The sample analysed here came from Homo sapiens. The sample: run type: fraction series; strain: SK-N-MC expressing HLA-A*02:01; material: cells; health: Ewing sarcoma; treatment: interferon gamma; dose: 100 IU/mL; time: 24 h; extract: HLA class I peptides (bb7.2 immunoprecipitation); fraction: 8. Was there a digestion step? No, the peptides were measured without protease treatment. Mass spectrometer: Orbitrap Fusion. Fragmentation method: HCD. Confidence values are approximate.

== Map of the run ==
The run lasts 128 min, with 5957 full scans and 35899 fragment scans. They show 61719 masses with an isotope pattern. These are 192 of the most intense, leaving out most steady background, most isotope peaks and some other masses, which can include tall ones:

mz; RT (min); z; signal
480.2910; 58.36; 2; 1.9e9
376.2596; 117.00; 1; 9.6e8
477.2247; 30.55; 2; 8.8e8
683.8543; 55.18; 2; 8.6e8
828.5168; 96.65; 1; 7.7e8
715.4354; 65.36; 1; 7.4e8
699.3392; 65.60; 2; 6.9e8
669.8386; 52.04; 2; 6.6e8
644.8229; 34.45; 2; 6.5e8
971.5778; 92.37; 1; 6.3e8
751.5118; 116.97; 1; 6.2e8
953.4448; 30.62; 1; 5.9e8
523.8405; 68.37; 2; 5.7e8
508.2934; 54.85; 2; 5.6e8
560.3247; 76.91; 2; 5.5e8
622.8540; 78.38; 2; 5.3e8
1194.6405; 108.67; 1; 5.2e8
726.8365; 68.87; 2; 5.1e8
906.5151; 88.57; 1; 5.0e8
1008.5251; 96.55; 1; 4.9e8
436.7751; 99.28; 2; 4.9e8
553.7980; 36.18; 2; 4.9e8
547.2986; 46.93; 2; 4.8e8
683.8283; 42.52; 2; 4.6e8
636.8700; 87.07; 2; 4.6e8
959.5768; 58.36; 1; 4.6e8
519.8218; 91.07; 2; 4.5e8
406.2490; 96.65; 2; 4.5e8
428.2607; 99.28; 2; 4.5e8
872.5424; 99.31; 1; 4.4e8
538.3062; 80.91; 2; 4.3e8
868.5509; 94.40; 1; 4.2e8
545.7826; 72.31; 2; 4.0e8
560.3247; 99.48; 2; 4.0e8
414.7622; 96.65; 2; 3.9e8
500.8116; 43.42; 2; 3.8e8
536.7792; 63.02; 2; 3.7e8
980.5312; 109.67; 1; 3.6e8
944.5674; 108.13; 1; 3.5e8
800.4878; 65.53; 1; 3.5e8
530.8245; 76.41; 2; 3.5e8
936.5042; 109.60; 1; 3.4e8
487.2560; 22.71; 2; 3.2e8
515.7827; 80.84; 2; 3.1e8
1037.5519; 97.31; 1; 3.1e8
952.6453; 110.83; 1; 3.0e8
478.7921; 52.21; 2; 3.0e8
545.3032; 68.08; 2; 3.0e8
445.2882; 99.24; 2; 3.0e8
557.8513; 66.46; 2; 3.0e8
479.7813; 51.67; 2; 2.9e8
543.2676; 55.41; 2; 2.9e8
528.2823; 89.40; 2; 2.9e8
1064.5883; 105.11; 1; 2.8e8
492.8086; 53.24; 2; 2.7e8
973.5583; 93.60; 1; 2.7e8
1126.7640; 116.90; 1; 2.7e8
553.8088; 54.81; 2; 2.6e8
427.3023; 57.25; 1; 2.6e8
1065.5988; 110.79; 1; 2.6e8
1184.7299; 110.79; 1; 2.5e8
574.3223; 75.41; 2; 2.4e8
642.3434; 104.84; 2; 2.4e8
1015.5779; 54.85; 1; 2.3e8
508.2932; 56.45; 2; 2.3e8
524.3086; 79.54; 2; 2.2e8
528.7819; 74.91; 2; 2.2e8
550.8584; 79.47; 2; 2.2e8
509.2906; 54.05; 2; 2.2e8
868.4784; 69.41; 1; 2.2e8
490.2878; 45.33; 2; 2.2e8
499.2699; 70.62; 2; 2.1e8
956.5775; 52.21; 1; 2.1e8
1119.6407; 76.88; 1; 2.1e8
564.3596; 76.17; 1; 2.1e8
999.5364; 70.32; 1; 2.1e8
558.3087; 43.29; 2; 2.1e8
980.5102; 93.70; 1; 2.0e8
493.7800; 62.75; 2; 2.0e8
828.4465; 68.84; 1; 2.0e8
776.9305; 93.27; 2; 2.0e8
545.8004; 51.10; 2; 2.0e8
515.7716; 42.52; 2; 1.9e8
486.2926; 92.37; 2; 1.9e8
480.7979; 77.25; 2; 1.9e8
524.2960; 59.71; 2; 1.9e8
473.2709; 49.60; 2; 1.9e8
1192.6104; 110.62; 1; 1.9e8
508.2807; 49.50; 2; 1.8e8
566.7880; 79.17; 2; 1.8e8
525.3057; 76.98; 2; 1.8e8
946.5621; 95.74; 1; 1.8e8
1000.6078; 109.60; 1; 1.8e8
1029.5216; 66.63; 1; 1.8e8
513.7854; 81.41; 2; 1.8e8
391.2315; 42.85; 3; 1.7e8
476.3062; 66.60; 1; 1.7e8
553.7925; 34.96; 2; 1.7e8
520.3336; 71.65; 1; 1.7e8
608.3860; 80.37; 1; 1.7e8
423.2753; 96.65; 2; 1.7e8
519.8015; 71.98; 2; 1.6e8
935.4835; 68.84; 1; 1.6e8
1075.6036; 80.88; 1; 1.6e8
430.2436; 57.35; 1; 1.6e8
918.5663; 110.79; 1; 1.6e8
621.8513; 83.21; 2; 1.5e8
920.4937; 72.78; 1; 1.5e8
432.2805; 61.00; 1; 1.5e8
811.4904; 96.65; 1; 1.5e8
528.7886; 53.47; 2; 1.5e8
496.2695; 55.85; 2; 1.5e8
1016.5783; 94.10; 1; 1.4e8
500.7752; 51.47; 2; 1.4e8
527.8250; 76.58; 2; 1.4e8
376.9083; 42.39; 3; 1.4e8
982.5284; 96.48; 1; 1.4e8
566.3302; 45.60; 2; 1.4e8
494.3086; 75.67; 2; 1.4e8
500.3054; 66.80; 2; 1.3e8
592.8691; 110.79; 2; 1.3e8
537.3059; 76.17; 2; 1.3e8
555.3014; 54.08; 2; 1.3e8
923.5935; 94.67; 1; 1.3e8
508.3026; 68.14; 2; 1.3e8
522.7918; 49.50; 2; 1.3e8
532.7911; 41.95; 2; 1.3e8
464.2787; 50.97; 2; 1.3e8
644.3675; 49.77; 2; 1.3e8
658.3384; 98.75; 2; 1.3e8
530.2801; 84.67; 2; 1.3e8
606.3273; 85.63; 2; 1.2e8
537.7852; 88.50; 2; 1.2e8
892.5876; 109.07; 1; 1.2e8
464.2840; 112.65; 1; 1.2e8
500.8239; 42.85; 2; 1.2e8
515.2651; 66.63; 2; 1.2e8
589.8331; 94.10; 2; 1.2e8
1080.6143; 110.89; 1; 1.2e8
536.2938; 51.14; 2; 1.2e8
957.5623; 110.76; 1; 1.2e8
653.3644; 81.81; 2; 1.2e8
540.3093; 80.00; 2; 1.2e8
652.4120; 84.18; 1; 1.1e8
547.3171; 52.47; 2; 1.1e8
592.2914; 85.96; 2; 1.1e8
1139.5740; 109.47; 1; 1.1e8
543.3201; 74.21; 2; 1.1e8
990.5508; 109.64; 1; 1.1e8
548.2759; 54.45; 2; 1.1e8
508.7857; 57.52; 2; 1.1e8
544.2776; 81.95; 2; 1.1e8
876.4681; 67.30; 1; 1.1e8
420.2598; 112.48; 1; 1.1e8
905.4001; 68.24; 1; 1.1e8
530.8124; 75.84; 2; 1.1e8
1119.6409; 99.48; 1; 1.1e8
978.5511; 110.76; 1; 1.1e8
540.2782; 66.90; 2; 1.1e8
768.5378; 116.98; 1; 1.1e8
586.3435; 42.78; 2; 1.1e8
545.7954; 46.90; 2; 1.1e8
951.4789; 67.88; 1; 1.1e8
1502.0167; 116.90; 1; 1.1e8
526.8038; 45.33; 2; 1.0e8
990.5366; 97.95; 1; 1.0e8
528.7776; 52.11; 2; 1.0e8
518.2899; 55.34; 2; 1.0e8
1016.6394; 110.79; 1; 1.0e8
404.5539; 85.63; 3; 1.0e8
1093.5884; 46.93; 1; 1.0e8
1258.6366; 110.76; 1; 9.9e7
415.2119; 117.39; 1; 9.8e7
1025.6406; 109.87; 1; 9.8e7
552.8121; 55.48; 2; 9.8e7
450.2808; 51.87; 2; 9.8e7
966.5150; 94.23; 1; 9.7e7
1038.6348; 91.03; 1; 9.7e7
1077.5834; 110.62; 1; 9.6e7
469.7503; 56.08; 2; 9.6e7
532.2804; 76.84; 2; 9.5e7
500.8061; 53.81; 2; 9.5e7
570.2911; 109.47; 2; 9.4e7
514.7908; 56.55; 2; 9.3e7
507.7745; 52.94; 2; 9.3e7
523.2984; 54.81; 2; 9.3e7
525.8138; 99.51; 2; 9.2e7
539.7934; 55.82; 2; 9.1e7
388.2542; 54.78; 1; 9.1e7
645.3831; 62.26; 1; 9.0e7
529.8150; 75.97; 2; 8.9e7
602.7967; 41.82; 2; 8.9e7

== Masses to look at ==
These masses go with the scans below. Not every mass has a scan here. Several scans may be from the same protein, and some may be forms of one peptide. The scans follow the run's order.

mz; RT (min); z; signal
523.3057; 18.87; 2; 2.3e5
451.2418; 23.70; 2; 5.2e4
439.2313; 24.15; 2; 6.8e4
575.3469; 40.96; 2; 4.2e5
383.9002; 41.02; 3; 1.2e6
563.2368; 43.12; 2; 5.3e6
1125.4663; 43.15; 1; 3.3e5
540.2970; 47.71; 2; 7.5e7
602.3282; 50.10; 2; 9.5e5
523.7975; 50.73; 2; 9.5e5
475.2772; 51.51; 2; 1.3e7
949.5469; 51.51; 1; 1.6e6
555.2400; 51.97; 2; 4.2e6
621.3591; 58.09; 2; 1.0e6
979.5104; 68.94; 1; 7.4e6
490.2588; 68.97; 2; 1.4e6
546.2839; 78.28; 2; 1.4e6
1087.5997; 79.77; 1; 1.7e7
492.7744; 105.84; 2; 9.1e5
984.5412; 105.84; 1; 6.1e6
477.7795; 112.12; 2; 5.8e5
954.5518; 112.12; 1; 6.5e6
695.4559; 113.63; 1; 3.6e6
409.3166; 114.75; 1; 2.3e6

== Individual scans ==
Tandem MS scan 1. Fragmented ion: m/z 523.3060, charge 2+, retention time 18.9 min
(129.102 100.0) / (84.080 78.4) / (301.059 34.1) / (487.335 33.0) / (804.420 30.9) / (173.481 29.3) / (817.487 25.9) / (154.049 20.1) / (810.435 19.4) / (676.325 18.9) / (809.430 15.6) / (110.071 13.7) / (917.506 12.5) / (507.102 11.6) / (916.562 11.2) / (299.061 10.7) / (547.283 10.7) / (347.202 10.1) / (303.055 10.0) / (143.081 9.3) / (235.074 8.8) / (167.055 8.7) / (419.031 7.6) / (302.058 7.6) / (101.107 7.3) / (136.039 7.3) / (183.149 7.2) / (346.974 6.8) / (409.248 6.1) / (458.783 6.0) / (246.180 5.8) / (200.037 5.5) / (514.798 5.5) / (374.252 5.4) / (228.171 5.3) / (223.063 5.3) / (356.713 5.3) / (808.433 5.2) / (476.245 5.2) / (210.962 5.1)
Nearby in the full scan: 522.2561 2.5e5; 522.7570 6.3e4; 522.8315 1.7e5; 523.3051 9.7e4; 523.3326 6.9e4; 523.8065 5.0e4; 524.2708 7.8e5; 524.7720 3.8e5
Peptide candidates: {"KLKEAETRA": "98%"}
Source protein: Tropomyosin alpha-4 chain (TPM4, P67936) (or a close relative)
Matched peaks: 84.080 (K-NH3 immonium), 101.107 (a1), 347.202 (y3), 476.245 (y4), 547.283 (y5), 676.325 (y6), 804.420 (y7), 917.506 (y8)

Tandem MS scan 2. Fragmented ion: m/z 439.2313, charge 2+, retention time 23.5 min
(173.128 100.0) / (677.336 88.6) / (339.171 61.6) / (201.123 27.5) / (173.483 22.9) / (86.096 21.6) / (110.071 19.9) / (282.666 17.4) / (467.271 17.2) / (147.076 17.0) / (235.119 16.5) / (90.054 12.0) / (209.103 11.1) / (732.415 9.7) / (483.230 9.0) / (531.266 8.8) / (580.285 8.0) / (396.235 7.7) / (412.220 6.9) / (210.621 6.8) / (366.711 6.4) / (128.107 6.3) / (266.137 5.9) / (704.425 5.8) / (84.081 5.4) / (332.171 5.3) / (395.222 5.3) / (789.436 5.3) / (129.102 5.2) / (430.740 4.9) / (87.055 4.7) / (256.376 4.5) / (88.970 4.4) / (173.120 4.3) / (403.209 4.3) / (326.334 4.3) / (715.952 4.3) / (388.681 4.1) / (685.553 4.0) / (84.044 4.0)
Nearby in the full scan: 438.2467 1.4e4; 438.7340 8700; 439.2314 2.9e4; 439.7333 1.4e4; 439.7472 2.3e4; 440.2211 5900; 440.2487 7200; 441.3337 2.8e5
Peptide candidates: {"SLPPHAQGA": "95%"}
Source protein: TOX high mobility group box family member 2 (TOX2, Q96NM4)
Matched peaks: 84.044 (Q-NH3 immonium), 86.096 (L/I immonium), 90.054 (y1), 110.071 (H immonium), 147.076 (y2), 173.128 (a2), 201.123 (b2), 209.103 (int HA), 235.119 (int PH), 332.171 (int PPH), 339.171 (y7 2+), 403.209 (int PPHA), 483.230 (y5), 531.266 (int PPHAQ), 580.285 (y6), 677.336 (y7)

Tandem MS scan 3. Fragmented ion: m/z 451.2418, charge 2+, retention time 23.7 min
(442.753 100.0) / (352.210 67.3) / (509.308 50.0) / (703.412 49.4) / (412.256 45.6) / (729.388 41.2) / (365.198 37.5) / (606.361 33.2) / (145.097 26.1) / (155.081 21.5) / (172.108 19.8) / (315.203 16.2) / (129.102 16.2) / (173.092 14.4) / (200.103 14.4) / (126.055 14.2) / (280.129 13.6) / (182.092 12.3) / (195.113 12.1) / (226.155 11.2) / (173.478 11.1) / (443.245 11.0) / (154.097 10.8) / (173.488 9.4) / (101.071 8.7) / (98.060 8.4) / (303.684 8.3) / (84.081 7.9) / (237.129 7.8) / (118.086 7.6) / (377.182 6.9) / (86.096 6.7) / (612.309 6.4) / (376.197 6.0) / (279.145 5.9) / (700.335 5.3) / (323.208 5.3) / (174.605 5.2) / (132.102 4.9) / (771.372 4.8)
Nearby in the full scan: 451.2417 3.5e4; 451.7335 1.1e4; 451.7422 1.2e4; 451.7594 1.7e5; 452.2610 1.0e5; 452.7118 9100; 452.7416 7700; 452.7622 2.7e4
Peptide candidates: {"TAPDRATAV": "90%"}
Source protein: Tribbles homolog 3 (TRIB3, Q96RU7)
Matched peaks: 118.086 (y1), 145.097 (a2), 155.081 (b2-H2O), 173.092 (b2), 365.198 (y7 2+), 612.309 (b6), 729.388 (y7)

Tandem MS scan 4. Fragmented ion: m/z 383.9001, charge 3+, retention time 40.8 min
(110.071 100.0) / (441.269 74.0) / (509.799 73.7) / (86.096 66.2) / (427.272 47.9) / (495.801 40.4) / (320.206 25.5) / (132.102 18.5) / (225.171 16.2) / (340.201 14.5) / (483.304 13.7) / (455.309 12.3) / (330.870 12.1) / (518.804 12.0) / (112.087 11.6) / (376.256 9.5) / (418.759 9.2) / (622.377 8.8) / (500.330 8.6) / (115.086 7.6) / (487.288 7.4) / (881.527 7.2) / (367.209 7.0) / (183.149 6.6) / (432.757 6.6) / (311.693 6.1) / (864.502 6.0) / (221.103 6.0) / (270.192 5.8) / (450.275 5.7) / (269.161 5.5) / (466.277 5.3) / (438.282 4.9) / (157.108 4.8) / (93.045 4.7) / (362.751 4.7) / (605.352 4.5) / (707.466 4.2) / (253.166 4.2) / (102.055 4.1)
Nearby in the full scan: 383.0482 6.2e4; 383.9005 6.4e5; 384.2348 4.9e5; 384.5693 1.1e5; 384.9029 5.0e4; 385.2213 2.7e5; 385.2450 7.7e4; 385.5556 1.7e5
Peptide candidates: {"RINVRIEHI": "99%"}
Source protein: Large ribosomal subunit protein eL21 (RPL21, P46778)
Matched peaks: 86.096 (L/I immonium), 102.055 (E immonium), 110.071 (H immonium), 112.087 (R-NH3 immonium), 132.102 (y1), 253.166 (b2-NH3), 269.161 (y2), 270.192 (b2), 311.693 (b5-NH3 2+), 320.206 (b5 2+), 367.209 (b3-NH3), 432.757 (b7-NH3 2+), 441.269 (b7 2+), 455.309 (a4), 466.277 (b4-NH3), 483.304 (b4), 509.799 (b8 2+), 622.377 (b5-NH3), 864.502 (b7-NH3), 881.527 (b7)

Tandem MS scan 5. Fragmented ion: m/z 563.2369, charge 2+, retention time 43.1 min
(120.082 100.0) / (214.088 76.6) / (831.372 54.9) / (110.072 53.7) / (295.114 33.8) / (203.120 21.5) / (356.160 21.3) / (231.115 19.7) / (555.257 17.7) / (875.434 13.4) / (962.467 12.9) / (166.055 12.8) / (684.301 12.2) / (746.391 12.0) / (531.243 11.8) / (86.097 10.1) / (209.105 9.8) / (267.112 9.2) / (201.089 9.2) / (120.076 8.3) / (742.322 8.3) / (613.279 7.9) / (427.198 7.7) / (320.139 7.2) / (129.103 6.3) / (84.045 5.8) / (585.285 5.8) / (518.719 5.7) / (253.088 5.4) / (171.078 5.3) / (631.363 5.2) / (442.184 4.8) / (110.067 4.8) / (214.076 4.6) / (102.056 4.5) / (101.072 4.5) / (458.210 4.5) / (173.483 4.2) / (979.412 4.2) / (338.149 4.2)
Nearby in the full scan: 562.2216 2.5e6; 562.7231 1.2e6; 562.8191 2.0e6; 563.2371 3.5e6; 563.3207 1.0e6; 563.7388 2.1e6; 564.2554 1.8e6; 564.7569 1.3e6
Peptide candidates: {"FM[Oxidation]FEQAHEA": "99%"}
Source protein: Unconventional myosin-X (MYO10, Q9HD67)
Matched peaks: 84.045 (E-H2O immonium), 101.072 (Q immonium), 102.056 (E immonium), 110.072 (H immonium), 120.082 (F immonium), 201.089 (y2-H2O), 209.105 (int AH), 231.115 (b2-CH4SO), 267.112 (int HE), 295.114 (b2), 338.149 (y3-H2O), 356.160 (y3), 427.198 (y4), 442.184 (b3), 518.719 (b8 2+), 531.243 (p-CH4SO 2+), 555.257 (y5), 684.301 (y6), 831.372 (y7)

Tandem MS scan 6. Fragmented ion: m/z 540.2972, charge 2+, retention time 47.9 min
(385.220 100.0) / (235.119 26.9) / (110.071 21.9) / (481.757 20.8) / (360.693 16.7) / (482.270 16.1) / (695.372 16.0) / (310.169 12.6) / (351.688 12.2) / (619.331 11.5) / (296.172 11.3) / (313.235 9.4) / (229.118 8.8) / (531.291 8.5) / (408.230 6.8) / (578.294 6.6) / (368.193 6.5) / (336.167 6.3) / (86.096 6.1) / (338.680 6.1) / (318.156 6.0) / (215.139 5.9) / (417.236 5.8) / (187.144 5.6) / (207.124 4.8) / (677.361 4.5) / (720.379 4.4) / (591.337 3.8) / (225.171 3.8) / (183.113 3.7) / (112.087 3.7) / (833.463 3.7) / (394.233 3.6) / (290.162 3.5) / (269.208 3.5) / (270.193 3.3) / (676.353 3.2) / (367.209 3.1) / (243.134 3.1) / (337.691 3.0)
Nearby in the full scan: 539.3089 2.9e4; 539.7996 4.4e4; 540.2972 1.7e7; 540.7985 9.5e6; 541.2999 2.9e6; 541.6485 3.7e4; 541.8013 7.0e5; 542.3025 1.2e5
Peptide candidates: {"RLDPHTLEV": "99%"}
Source protein: Noelin-2 (OLFM2, O95897)
Matched peaks: 86.096 (L/I immonium), 110.071 (H immonium), 112.087 (R-NH3 immonium), 187.144 (int TL-CO), 207.124 (int PH-CO), 215.139 (int TL), 229.118 (y2-H2O), 235.119 (int PH), 243.134 (int LE), 270.193 (b2), 310.169 (b5 2+), 318.156 (int PHT-H2O), 336.167 (int PHT), 351.688 (b6-H2O 2+), 360.693 (b6 2+), 367.209 (b3-H2O), 368.193 (b3-NH3), 385.220 (b3), 408.230 (b7-H2O 2+), 417.236 (b7 2+), 481.757 (b8 2+), 482.270 (b4), 531.291 (p-H2O 2+), 578.294 (int PHTLE), 591.337 (a5), 619.331 (b5), 677.361 (y6-H2O), 695.372 (y6), 720.379 (b6), 833.463 (b7)

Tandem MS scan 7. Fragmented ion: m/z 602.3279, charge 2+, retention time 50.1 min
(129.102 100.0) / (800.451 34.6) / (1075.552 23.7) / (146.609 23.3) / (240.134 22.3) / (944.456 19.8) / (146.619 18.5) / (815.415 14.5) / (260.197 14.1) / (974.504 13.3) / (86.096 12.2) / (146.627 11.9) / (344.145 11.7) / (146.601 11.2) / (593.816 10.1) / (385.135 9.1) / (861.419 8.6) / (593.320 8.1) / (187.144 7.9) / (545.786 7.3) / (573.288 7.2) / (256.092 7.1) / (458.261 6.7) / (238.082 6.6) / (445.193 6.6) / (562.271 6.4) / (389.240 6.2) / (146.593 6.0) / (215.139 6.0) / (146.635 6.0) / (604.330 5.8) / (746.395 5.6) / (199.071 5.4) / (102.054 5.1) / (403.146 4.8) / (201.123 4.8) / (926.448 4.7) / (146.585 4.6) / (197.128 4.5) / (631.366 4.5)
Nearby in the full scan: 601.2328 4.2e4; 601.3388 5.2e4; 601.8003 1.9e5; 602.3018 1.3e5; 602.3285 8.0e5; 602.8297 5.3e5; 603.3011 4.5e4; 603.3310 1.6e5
Peptide candidates: {"KTIDDLEEKL": "99%"}
Source protein: Tropomyosin alpha-4 chain (TPM4, P67936)
Matched peaks: 86.096 (L/I immonium), 102.054 (E immonium), 260.197 (y2), 344.145 (int IDD), 389.240 (y3), 445.193 (int TIDD), 458.261 (b4), 573.288 (b5), 593.320 (p-H2O 2+), 593.816 (p-NH3 2+), 631.366 (y5), 746.395 (y6), 815.415 (b7), 861.419 (y7), 926.448 (b8-H2O), 944.456 (b8), 974.504 (y8), 1075.552 (y9)

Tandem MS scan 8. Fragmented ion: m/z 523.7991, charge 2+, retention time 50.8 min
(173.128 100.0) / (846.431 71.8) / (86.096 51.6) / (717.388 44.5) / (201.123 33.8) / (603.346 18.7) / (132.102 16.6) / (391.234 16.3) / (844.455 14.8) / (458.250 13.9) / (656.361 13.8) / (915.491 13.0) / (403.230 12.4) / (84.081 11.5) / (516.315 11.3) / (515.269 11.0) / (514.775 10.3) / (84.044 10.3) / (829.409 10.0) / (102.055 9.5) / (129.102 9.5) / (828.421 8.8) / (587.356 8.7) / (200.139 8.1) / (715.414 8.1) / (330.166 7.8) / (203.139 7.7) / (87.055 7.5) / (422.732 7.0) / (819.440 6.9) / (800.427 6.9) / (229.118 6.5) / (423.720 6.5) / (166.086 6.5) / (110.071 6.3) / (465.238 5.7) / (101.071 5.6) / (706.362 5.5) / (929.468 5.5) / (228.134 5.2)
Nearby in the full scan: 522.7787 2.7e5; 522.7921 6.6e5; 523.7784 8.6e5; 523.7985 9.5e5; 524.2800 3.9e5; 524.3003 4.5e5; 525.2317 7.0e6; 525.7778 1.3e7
Peptide candidates: {"KVYPVQEAL": "99%"}
Source protein: Tribbles homolog 3 (TRIB3, Q96RU7)
Matched peaks: 84.044 (E-H2O immonium), 84.081 (K-NH3 immonium), 86.096 (L/I immonium), 101.071 (Q immonium), 102.055 (E immonium), 132.102 (y1), 203.139 (y2), 391.234 (b3), 422.732 (b7 2+), 458.250 (b8 2+), 587.356 (b5), 656.361 (y6), 715.414 (b6), 844.455 (b7), 915.491 (b8)
Probably mixed in: SLENSLREV, charge 2, m/z 523.78; its peaks: 201.123 (b2), 330.166 (b3), 403.230 (y3), 516.315 (y4), 603.346 (y5), 717.388 (y6), 800.427 (b7), 846.431 (y7), 929.468 (b8)

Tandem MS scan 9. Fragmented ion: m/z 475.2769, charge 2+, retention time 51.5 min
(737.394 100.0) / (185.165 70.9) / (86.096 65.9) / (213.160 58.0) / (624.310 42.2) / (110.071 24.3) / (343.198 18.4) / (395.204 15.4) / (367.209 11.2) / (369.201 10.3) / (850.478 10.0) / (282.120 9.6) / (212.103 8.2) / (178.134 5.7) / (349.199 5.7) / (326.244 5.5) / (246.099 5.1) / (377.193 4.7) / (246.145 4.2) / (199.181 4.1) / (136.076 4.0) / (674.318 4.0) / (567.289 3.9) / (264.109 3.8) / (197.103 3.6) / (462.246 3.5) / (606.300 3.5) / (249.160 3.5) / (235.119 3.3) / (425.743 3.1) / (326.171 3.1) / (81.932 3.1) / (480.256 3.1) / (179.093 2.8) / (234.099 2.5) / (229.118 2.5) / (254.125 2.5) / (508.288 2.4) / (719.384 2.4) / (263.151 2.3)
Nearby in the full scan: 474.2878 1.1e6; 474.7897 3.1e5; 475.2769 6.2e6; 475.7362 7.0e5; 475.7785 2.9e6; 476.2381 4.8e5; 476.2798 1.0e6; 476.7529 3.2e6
Peptide candidates: {"VLIGSHPNL": "99%"}
Source protein: Oxidative stress-induced growth inhibitor 2 (OSGIN2, Q9Y236)
Matched peaks: 86.096 (L/I immonium), 110.071 (H immonium), 185.165 (a2), 212.103 (int PN), 213.160 (b2), 229.118 (y2-NH3), 235.119 (int HP), 246.145 (y2), 264.109 (int GSH-H2O), 282.120 (int GSH), 326.171 (y3-NH3), 326.244 (b3), 343.198 (y3), 369.201 (y7 2+), 395.204 (int IGSH), 425.743 (y8 2+), 462.246 (y4-H2O), 480.256 (y4), 567.289 (y5), 606.300 (y6-H2O), 624.310 (y6), 719.384 (y7-H2O), 737.394 (y7), 850.478 (y8)

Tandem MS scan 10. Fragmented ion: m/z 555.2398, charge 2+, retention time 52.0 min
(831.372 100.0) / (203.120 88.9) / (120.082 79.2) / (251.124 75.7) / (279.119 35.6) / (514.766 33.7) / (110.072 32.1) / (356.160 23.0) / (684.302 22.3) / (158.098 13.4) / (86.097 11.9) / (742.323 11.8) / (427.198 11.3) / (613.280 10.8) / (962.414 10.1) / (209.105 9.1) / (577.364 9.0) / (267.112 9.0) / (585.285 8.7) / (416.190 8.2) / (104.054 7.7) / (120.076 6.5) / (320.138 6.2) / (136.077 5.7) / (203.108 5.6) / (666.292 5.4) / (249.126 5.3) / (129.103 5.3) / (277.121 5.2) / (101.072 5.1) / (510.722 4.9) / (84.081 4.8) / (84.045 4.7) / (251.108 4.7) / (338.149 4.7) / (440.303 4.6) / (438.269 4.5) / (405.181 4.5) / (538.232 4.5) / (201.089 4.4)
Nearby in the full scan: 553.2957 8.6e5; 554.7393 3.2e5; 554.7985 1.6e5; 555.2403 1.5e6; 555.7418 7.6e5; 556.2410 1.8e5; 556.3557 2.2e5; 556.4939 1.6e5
Relative to scan 5, the neutral mass is about 15.99 Da lighter. Recurring here: scan 5's y3, y4, y6 and y7. Shifted by that mass, divided by the ion's charge: that scan's b2 to 279.119, b8 2+ to 510.722.
Peptide candidates: {"FMFEQAHEA": "99%"}
Source protein: Unconventional myosin-X (MYO10, Q9HD67)
Matched peaks: 84.045 (E-H2O immonium), 101.072 (Q immonium), 104.054 (M immonium), 110.072 (H immonium), 120.082 (F immonium), 201.089 (y2-H2O), 209.105 (int AH), 249.126 (int FE-CO), 251.124 (a2), 267.112 (int HE), 277.121 (int FE), 279.119 (b2), 338.149 (y3-H2O), 356.160 (y3), 405.181 (int FEQ), 416.190 (y7 2+), 427.198 (y4), 510.722 (b8 2+), 538.232 (y5-NH3), 666.292 (y6-H2O), 684.302 (y6), 831.372 (y7), 962.414 (y8)

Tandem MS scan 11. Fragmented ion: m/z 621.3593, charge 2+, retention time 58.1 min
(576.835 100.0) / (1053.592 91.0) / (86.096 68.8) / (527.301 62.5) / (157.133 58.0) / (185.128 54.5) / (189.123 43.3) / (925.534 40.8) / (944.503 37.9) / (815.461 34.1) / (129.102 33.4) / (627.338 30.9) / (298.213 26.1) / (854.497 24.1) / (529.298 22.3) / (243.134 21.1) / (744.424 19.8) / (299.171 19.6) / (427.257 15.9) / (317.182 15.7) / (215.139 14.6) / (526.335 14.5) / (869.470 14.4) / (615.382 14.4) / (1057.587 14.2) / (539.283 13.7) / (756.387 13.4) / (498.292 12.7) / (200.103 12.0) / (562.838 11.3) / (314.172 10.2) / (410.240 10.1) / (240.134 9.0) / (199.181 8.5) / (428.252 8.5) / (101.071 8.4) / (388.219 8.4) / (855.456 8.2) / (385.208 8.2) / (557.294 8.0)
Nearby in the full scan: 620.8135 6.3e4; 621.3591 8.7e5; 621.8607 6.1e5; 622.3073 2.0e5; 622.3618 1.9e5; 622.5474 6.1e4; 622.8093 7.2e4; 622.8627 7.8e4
Peptide candidates: {"ALIEAEKVAQVA": "99%"}
Source protein: Erlin-2 (ERLIN2, O94905)
Matched peaks: 86.096 (L/I immonium), 101.071 (Q immonium), 157.133 (a2), 185.128 (b2), 189.123 (y2), 200.103 (int AQ), 215.139 (int IE-CO), 243.134 (int IE), 298.213 (b3), 299.171 (y3-H2O), 314.172 (int IEA), 317.182 (y3), 388.219 (y4), 427.257 (b4), 428.252 (int AEKV), 498.292 (b5), 527.301 (b10 2+), 529.298 (y10 2+), 576.835 (b11 2+), 615.382 (y6), 627.338 (b6), 744.424 (y7), 815.461 (y8), 854.497 (b8), 925.534 (b9), 944.503 (y9), 1053.592 (b10), 1057.587 (y10)

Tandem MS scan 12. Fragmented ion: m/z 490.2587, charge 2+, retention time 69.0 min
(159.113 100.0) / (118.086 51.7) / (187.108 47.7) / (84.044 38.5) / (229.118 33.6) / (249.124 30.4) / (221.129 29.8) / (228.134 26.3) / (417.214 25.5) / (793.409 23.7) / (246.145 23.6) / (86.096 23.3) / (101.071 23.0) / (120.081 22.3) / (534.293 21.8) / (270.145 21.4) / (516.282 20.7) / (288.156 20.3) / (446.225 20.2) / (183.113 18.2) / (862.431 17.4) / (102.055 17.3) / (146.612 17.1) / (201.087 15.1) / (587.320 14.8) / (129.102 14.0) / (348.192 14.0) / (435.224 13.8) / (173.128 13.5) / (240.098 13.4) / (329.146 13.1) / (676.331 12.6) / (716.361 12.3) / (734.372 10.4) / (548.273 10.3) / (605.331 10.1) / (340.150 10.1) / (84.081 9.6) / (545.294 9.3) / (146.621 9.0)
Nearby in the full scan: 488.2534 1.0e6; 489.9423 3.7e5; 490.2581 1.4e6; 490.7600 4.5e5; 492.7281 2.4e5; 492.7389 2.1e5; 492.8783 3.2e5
Peptide candidates: {"SVTFVAEQV": "99%"}
Source protein: Oxysterol-binding protein-related protein 9 (OSBPL9, Q96SU4)
Matched peaks: 84.044 (E-H2O immonium), 101.071 (Q immonium), 102.055 (E immonium), 118.086 (y1), 120.081 (F immonium), 159.113 (a2), 187.108 (b2), 201.087 (int AE), 221.129 (int TF-CO), 228.134 (y2-H2O), 229.118 (y2-NH3), 246.145 (y2), 249.124 (int TF), 270.145 (b3-H2O), 288.156 (b3), 329.146 (int AEQ), 348.192 (int VTF), 417.214 (b4-H2O), 435.224 (b4), 446.225 (y4), 516.282 (b5-H2O), 534.293 (b5), 545.294 (y5), 587.320 (b6-H2O), 605.331 (b6), 716.361 (b7-H2O), 734.372 (b7), 793.409 (y7), 862.431 (b8)

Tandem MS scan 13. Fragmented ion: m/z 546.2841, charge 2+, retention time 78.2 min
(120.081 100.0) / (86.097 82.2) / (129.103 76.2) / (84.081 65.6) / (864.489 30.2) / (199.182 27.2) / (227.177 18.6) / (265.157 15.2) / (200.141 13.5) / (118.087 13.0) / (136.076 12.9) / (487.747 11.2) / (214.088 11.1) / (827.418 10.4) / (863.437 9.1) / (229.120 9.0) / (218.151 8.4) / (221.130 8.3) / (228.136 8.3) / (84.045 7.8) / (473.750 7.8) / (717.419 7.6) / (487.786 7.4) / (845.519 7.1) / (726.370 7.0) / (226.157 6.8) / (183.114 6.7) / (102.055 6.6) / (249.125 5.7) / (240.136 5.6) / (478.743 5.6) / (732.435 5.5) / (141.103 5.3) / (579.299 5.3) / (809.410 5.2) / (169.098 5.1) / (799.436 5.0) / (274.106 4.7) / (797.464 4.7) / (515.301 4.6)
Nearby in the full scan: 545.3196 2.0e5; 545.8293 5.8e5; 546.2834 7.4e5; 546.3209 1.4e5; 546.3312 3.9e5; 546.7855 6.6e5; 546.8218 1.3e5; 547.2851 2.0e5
Peptide candidates: {"FM[Oxidation]KGVFTFV": "99%"}
Source protein: Transmembrane protein 141 (TMEM141, Q96I45)
Matched peaks: 84.081 (K-NH3 immonium), 118.087 (y1), 120.081 (F immonium), 265.157 (y2), 478.743 (b8-H2O 2+), 487.747 (b8 2+), 515.301 (b5-CH4SO), 579.299 (b5), 726.370 (b6), 797.464 (y7), 809.410 (b7-H2O), 827.418 (b7)

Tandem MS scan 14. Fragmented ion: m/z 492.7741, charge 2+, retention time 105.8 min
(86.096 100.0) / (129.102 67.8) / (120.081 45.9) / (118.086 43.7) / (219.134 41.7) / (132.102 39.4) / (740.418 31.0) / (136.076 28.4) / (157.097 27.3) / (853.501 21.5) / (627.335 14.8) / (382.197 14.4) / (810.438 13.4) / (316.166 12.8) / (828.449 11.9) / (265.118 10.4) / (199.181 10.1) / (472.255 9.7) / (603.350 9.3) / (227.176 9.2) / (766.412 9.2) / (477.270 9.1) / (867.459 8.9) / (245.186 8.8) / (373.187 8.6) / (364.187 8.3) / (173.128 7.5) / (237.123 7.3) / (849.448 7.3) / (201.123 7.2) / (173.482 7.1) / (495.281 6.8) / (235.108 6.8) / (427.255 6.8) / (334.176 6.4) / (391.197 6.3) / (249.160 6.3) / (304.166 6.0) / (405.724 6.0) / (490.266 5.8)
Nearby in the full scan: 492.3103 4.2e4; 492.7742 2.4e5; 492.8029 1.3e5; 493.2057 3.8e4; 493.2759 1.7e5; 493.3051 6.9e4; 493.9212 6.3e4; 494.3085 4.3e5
Peptide candidates: {"GVFSVLYTV": "99%"}
Source protein: Frizzled-7 (FZD7, O75084) (or a close relative)
Matched peaks: 86.096 (L/I immonium), 118.086 (y1), 120.081 (F immonium), 129.102 (a2), 136.076 (Y immonium), 157.097 (b2), 201.123 (y2-H2O), 219.134 (y2), 235.108 (int FS), 237.123 (int YT-CO), 265.118 (int YT), 304.166 (b3), 316.166 (int VFS-H2O), 334.176 (int VFS), 364.187 (y3-H2O), 373.187 (b4-H2O), 382.197 (y3), 391.197 (b4), 472.255 (b5-H2O), 477.270 (y4-H2O), 490.266 (b5), 495.281 (y4), 603.350 (b6), 766.412 (b7), 810.438 (y7-H2O), 828.449 (y7), 849.448 (b8-H2O), 867.459 (b8)

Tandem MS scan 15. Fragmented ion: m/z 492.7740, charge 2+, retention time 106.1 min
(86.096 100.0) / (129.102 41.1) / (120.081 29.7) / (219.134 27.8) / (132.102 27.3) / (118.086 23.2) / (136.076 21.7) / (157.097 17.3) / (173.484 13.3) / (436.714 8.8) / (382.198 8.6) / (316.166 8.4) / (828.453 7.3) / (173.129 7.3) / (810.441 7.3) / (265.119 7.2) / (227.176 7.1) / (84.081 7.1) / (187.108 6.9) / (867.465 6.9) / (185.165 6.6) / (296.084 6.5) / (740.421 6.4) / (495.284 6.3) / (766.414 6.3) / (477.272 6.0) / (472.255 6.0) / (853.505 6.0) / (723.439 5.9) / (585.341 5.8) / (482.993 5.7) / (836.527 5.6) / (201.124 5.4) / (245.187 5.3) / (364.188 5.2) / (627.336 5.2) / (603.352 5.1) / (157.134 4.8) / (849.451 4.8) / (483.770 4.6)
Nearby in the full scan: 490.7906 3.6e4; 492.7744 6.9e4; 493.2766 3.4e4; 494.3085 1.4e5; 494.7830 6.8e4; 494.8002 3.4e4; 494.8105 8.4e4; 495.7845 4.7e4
Same precursor as scan 14 and at about the same time. Recurring here: scan 14's b6, b7, b8, y1, y2, y3, y4 and y7.
Peptide candidates: {"GVFSVLYTV": "99%"}
Source protein: Frizzled-7 (FZD7, O75084) (or a close relative)
Matched peaks: 86.096 (L/I immonium), 118.086 (y1), 120.081 (F immonium), 129.102 (a2), 136.076 (Y immonium), 157.097 (b2), 187.108 (int SV), 201.124 (y2-H2O), 219.134 (y2), 265.119 (int YT), 364.188 (y3-H2O), 382.198 (y3), 472.255 (b5-H2O), 477.272 (y4-H2O), 483.770 (p-H2O 2+), 495.284 (y4), 585.341 (b6-H2O), 603.352 (b6), 766.414 (b7), 810.441 (y7-H2O), 828.453 (y7), 849.451 (b8-H2O), 867.465 (b8)

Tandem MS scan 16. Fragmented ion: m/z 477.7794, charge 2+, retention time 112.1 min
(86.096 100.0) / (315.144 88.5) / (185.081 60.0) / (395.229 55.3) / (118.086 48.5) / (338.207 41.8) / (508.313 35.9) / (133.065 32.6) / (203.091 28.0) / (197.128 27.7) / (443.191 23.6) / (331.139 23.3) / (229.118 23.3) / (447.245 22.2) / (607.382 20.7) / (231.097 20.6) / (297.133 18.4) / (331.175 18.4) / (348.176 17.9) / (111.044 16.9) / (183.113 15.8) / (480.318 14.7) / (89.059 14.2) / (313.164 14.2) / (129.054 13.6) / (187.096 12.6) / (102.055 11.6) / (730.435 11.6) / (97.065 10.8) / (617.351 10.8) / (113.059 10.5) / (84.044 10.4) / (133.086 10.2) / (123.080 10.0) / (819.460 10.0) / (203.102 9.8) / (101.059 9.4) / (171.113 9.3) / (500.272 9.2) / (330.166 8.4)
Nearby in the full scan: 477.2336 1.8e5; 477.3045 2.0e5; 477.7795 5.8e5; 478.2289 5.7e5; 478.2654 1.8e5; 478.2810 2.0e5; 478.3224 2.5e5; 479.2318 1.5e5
Peptide candidates: {"[Gln->pyro-Glu]-QILGLVTEV": "99%"}
Source protein: Transmembrane protein 164 (TMEM164, Q5U3C3)
Matched peaks: 84.044 (a1), 86.096 (L/I immonium), 102.055 (E immonium), 118.086 (y1), 171.113 (int LG), 197.128 (a2), 203.102 (int TE-CO), 229.118 (y2-H2O), 231.097 (int TE), 330.166 (y3-H2O), 338.207 (b3), 348.176 (y3), 395.229 (b4), 447.245 (y4), 480.318 (a5), 508.313 (b5), 607.382 (b6), 617.351 (y6), 730.435 (y7), 819.460 (b8-H2O)

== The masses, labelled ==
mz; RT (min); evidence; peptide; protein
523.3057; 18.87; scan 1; KLKEAETRA; TPM4 (or a close relative)
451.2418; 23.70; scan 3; TAPDRATAV; TRIB3
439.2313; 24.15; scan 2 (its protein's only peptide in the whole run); SLPPHAQGA; TOX2 (rests on one peptide)
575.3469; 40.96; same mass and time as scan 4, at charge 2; RINVRIEHI; RPL21
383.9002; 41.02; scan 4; RINVRIEHI; RPL21
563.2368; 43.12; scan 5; FM[Oxidation]FEQAHEA; MYO10
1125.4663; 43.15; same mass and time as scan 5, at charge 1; FM[Oxidation]FEQAHEA; MYO10
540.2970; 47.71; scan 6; RLDPHTLEV; OLFM2
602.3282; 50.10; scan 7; KTIDDLEEKL; TPM4
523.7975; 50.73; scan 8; KVYPVQEAL; TRIB3
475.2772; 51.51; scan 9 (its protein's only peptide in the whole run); VLIGSHPNL; OSGIN2 (rests on one peptide)
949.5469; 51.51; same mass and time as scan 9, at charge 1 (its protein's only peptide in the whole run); VLIGSHPNL; OSGIN2 (rests on one peptide)
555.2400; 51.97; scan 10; FMFEQAHEA; MYO10
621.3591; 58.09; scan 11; ALIEAEKVAQVA; ERLIN2
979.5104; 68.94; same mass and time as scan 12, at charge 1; SVTFVAEQV; OSBPL9
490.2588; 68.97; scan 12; SVTFVAEQV; OSBPL9
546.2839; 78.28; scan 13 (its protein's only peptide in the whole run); FM[Oxidation]KGVFTFV; TMEM141 (rests on one peptide)
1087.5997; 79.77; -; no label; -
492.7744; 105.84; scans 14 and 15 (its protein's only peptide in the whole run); GVFSVLYTV; FZD7 (or a close relative) (rests on one peptide)
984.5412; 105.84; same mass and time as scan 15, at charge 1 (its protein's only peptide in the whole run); GVFSVLYTV; FZD7 (or a close relative) (rests on one peptide)
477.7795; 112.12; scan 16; [Gln->pyro-Glu]-QILGLVTEV; TMEM164
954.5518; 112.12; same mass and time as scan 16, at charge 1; [Gln->pyro-Glu]-QILGLVTEV; TMEM164
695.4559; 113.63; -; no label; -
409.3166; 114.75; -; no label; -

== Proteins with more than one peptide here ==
- Scans 1 and 7: 2 peptides of Tropomyosin alpha-4 chain (TPM4, P67936). These scans cover residues 195-203 and 215-224 of its 248 residues. 1 of the peptides could also come from a close relative.
- Scans 3 and 8: 2 peptides of Tribbles homolog 3 (TRIB3, Q96RU7). These scans cover residues 54-62 and 97-105 of its 358 residues.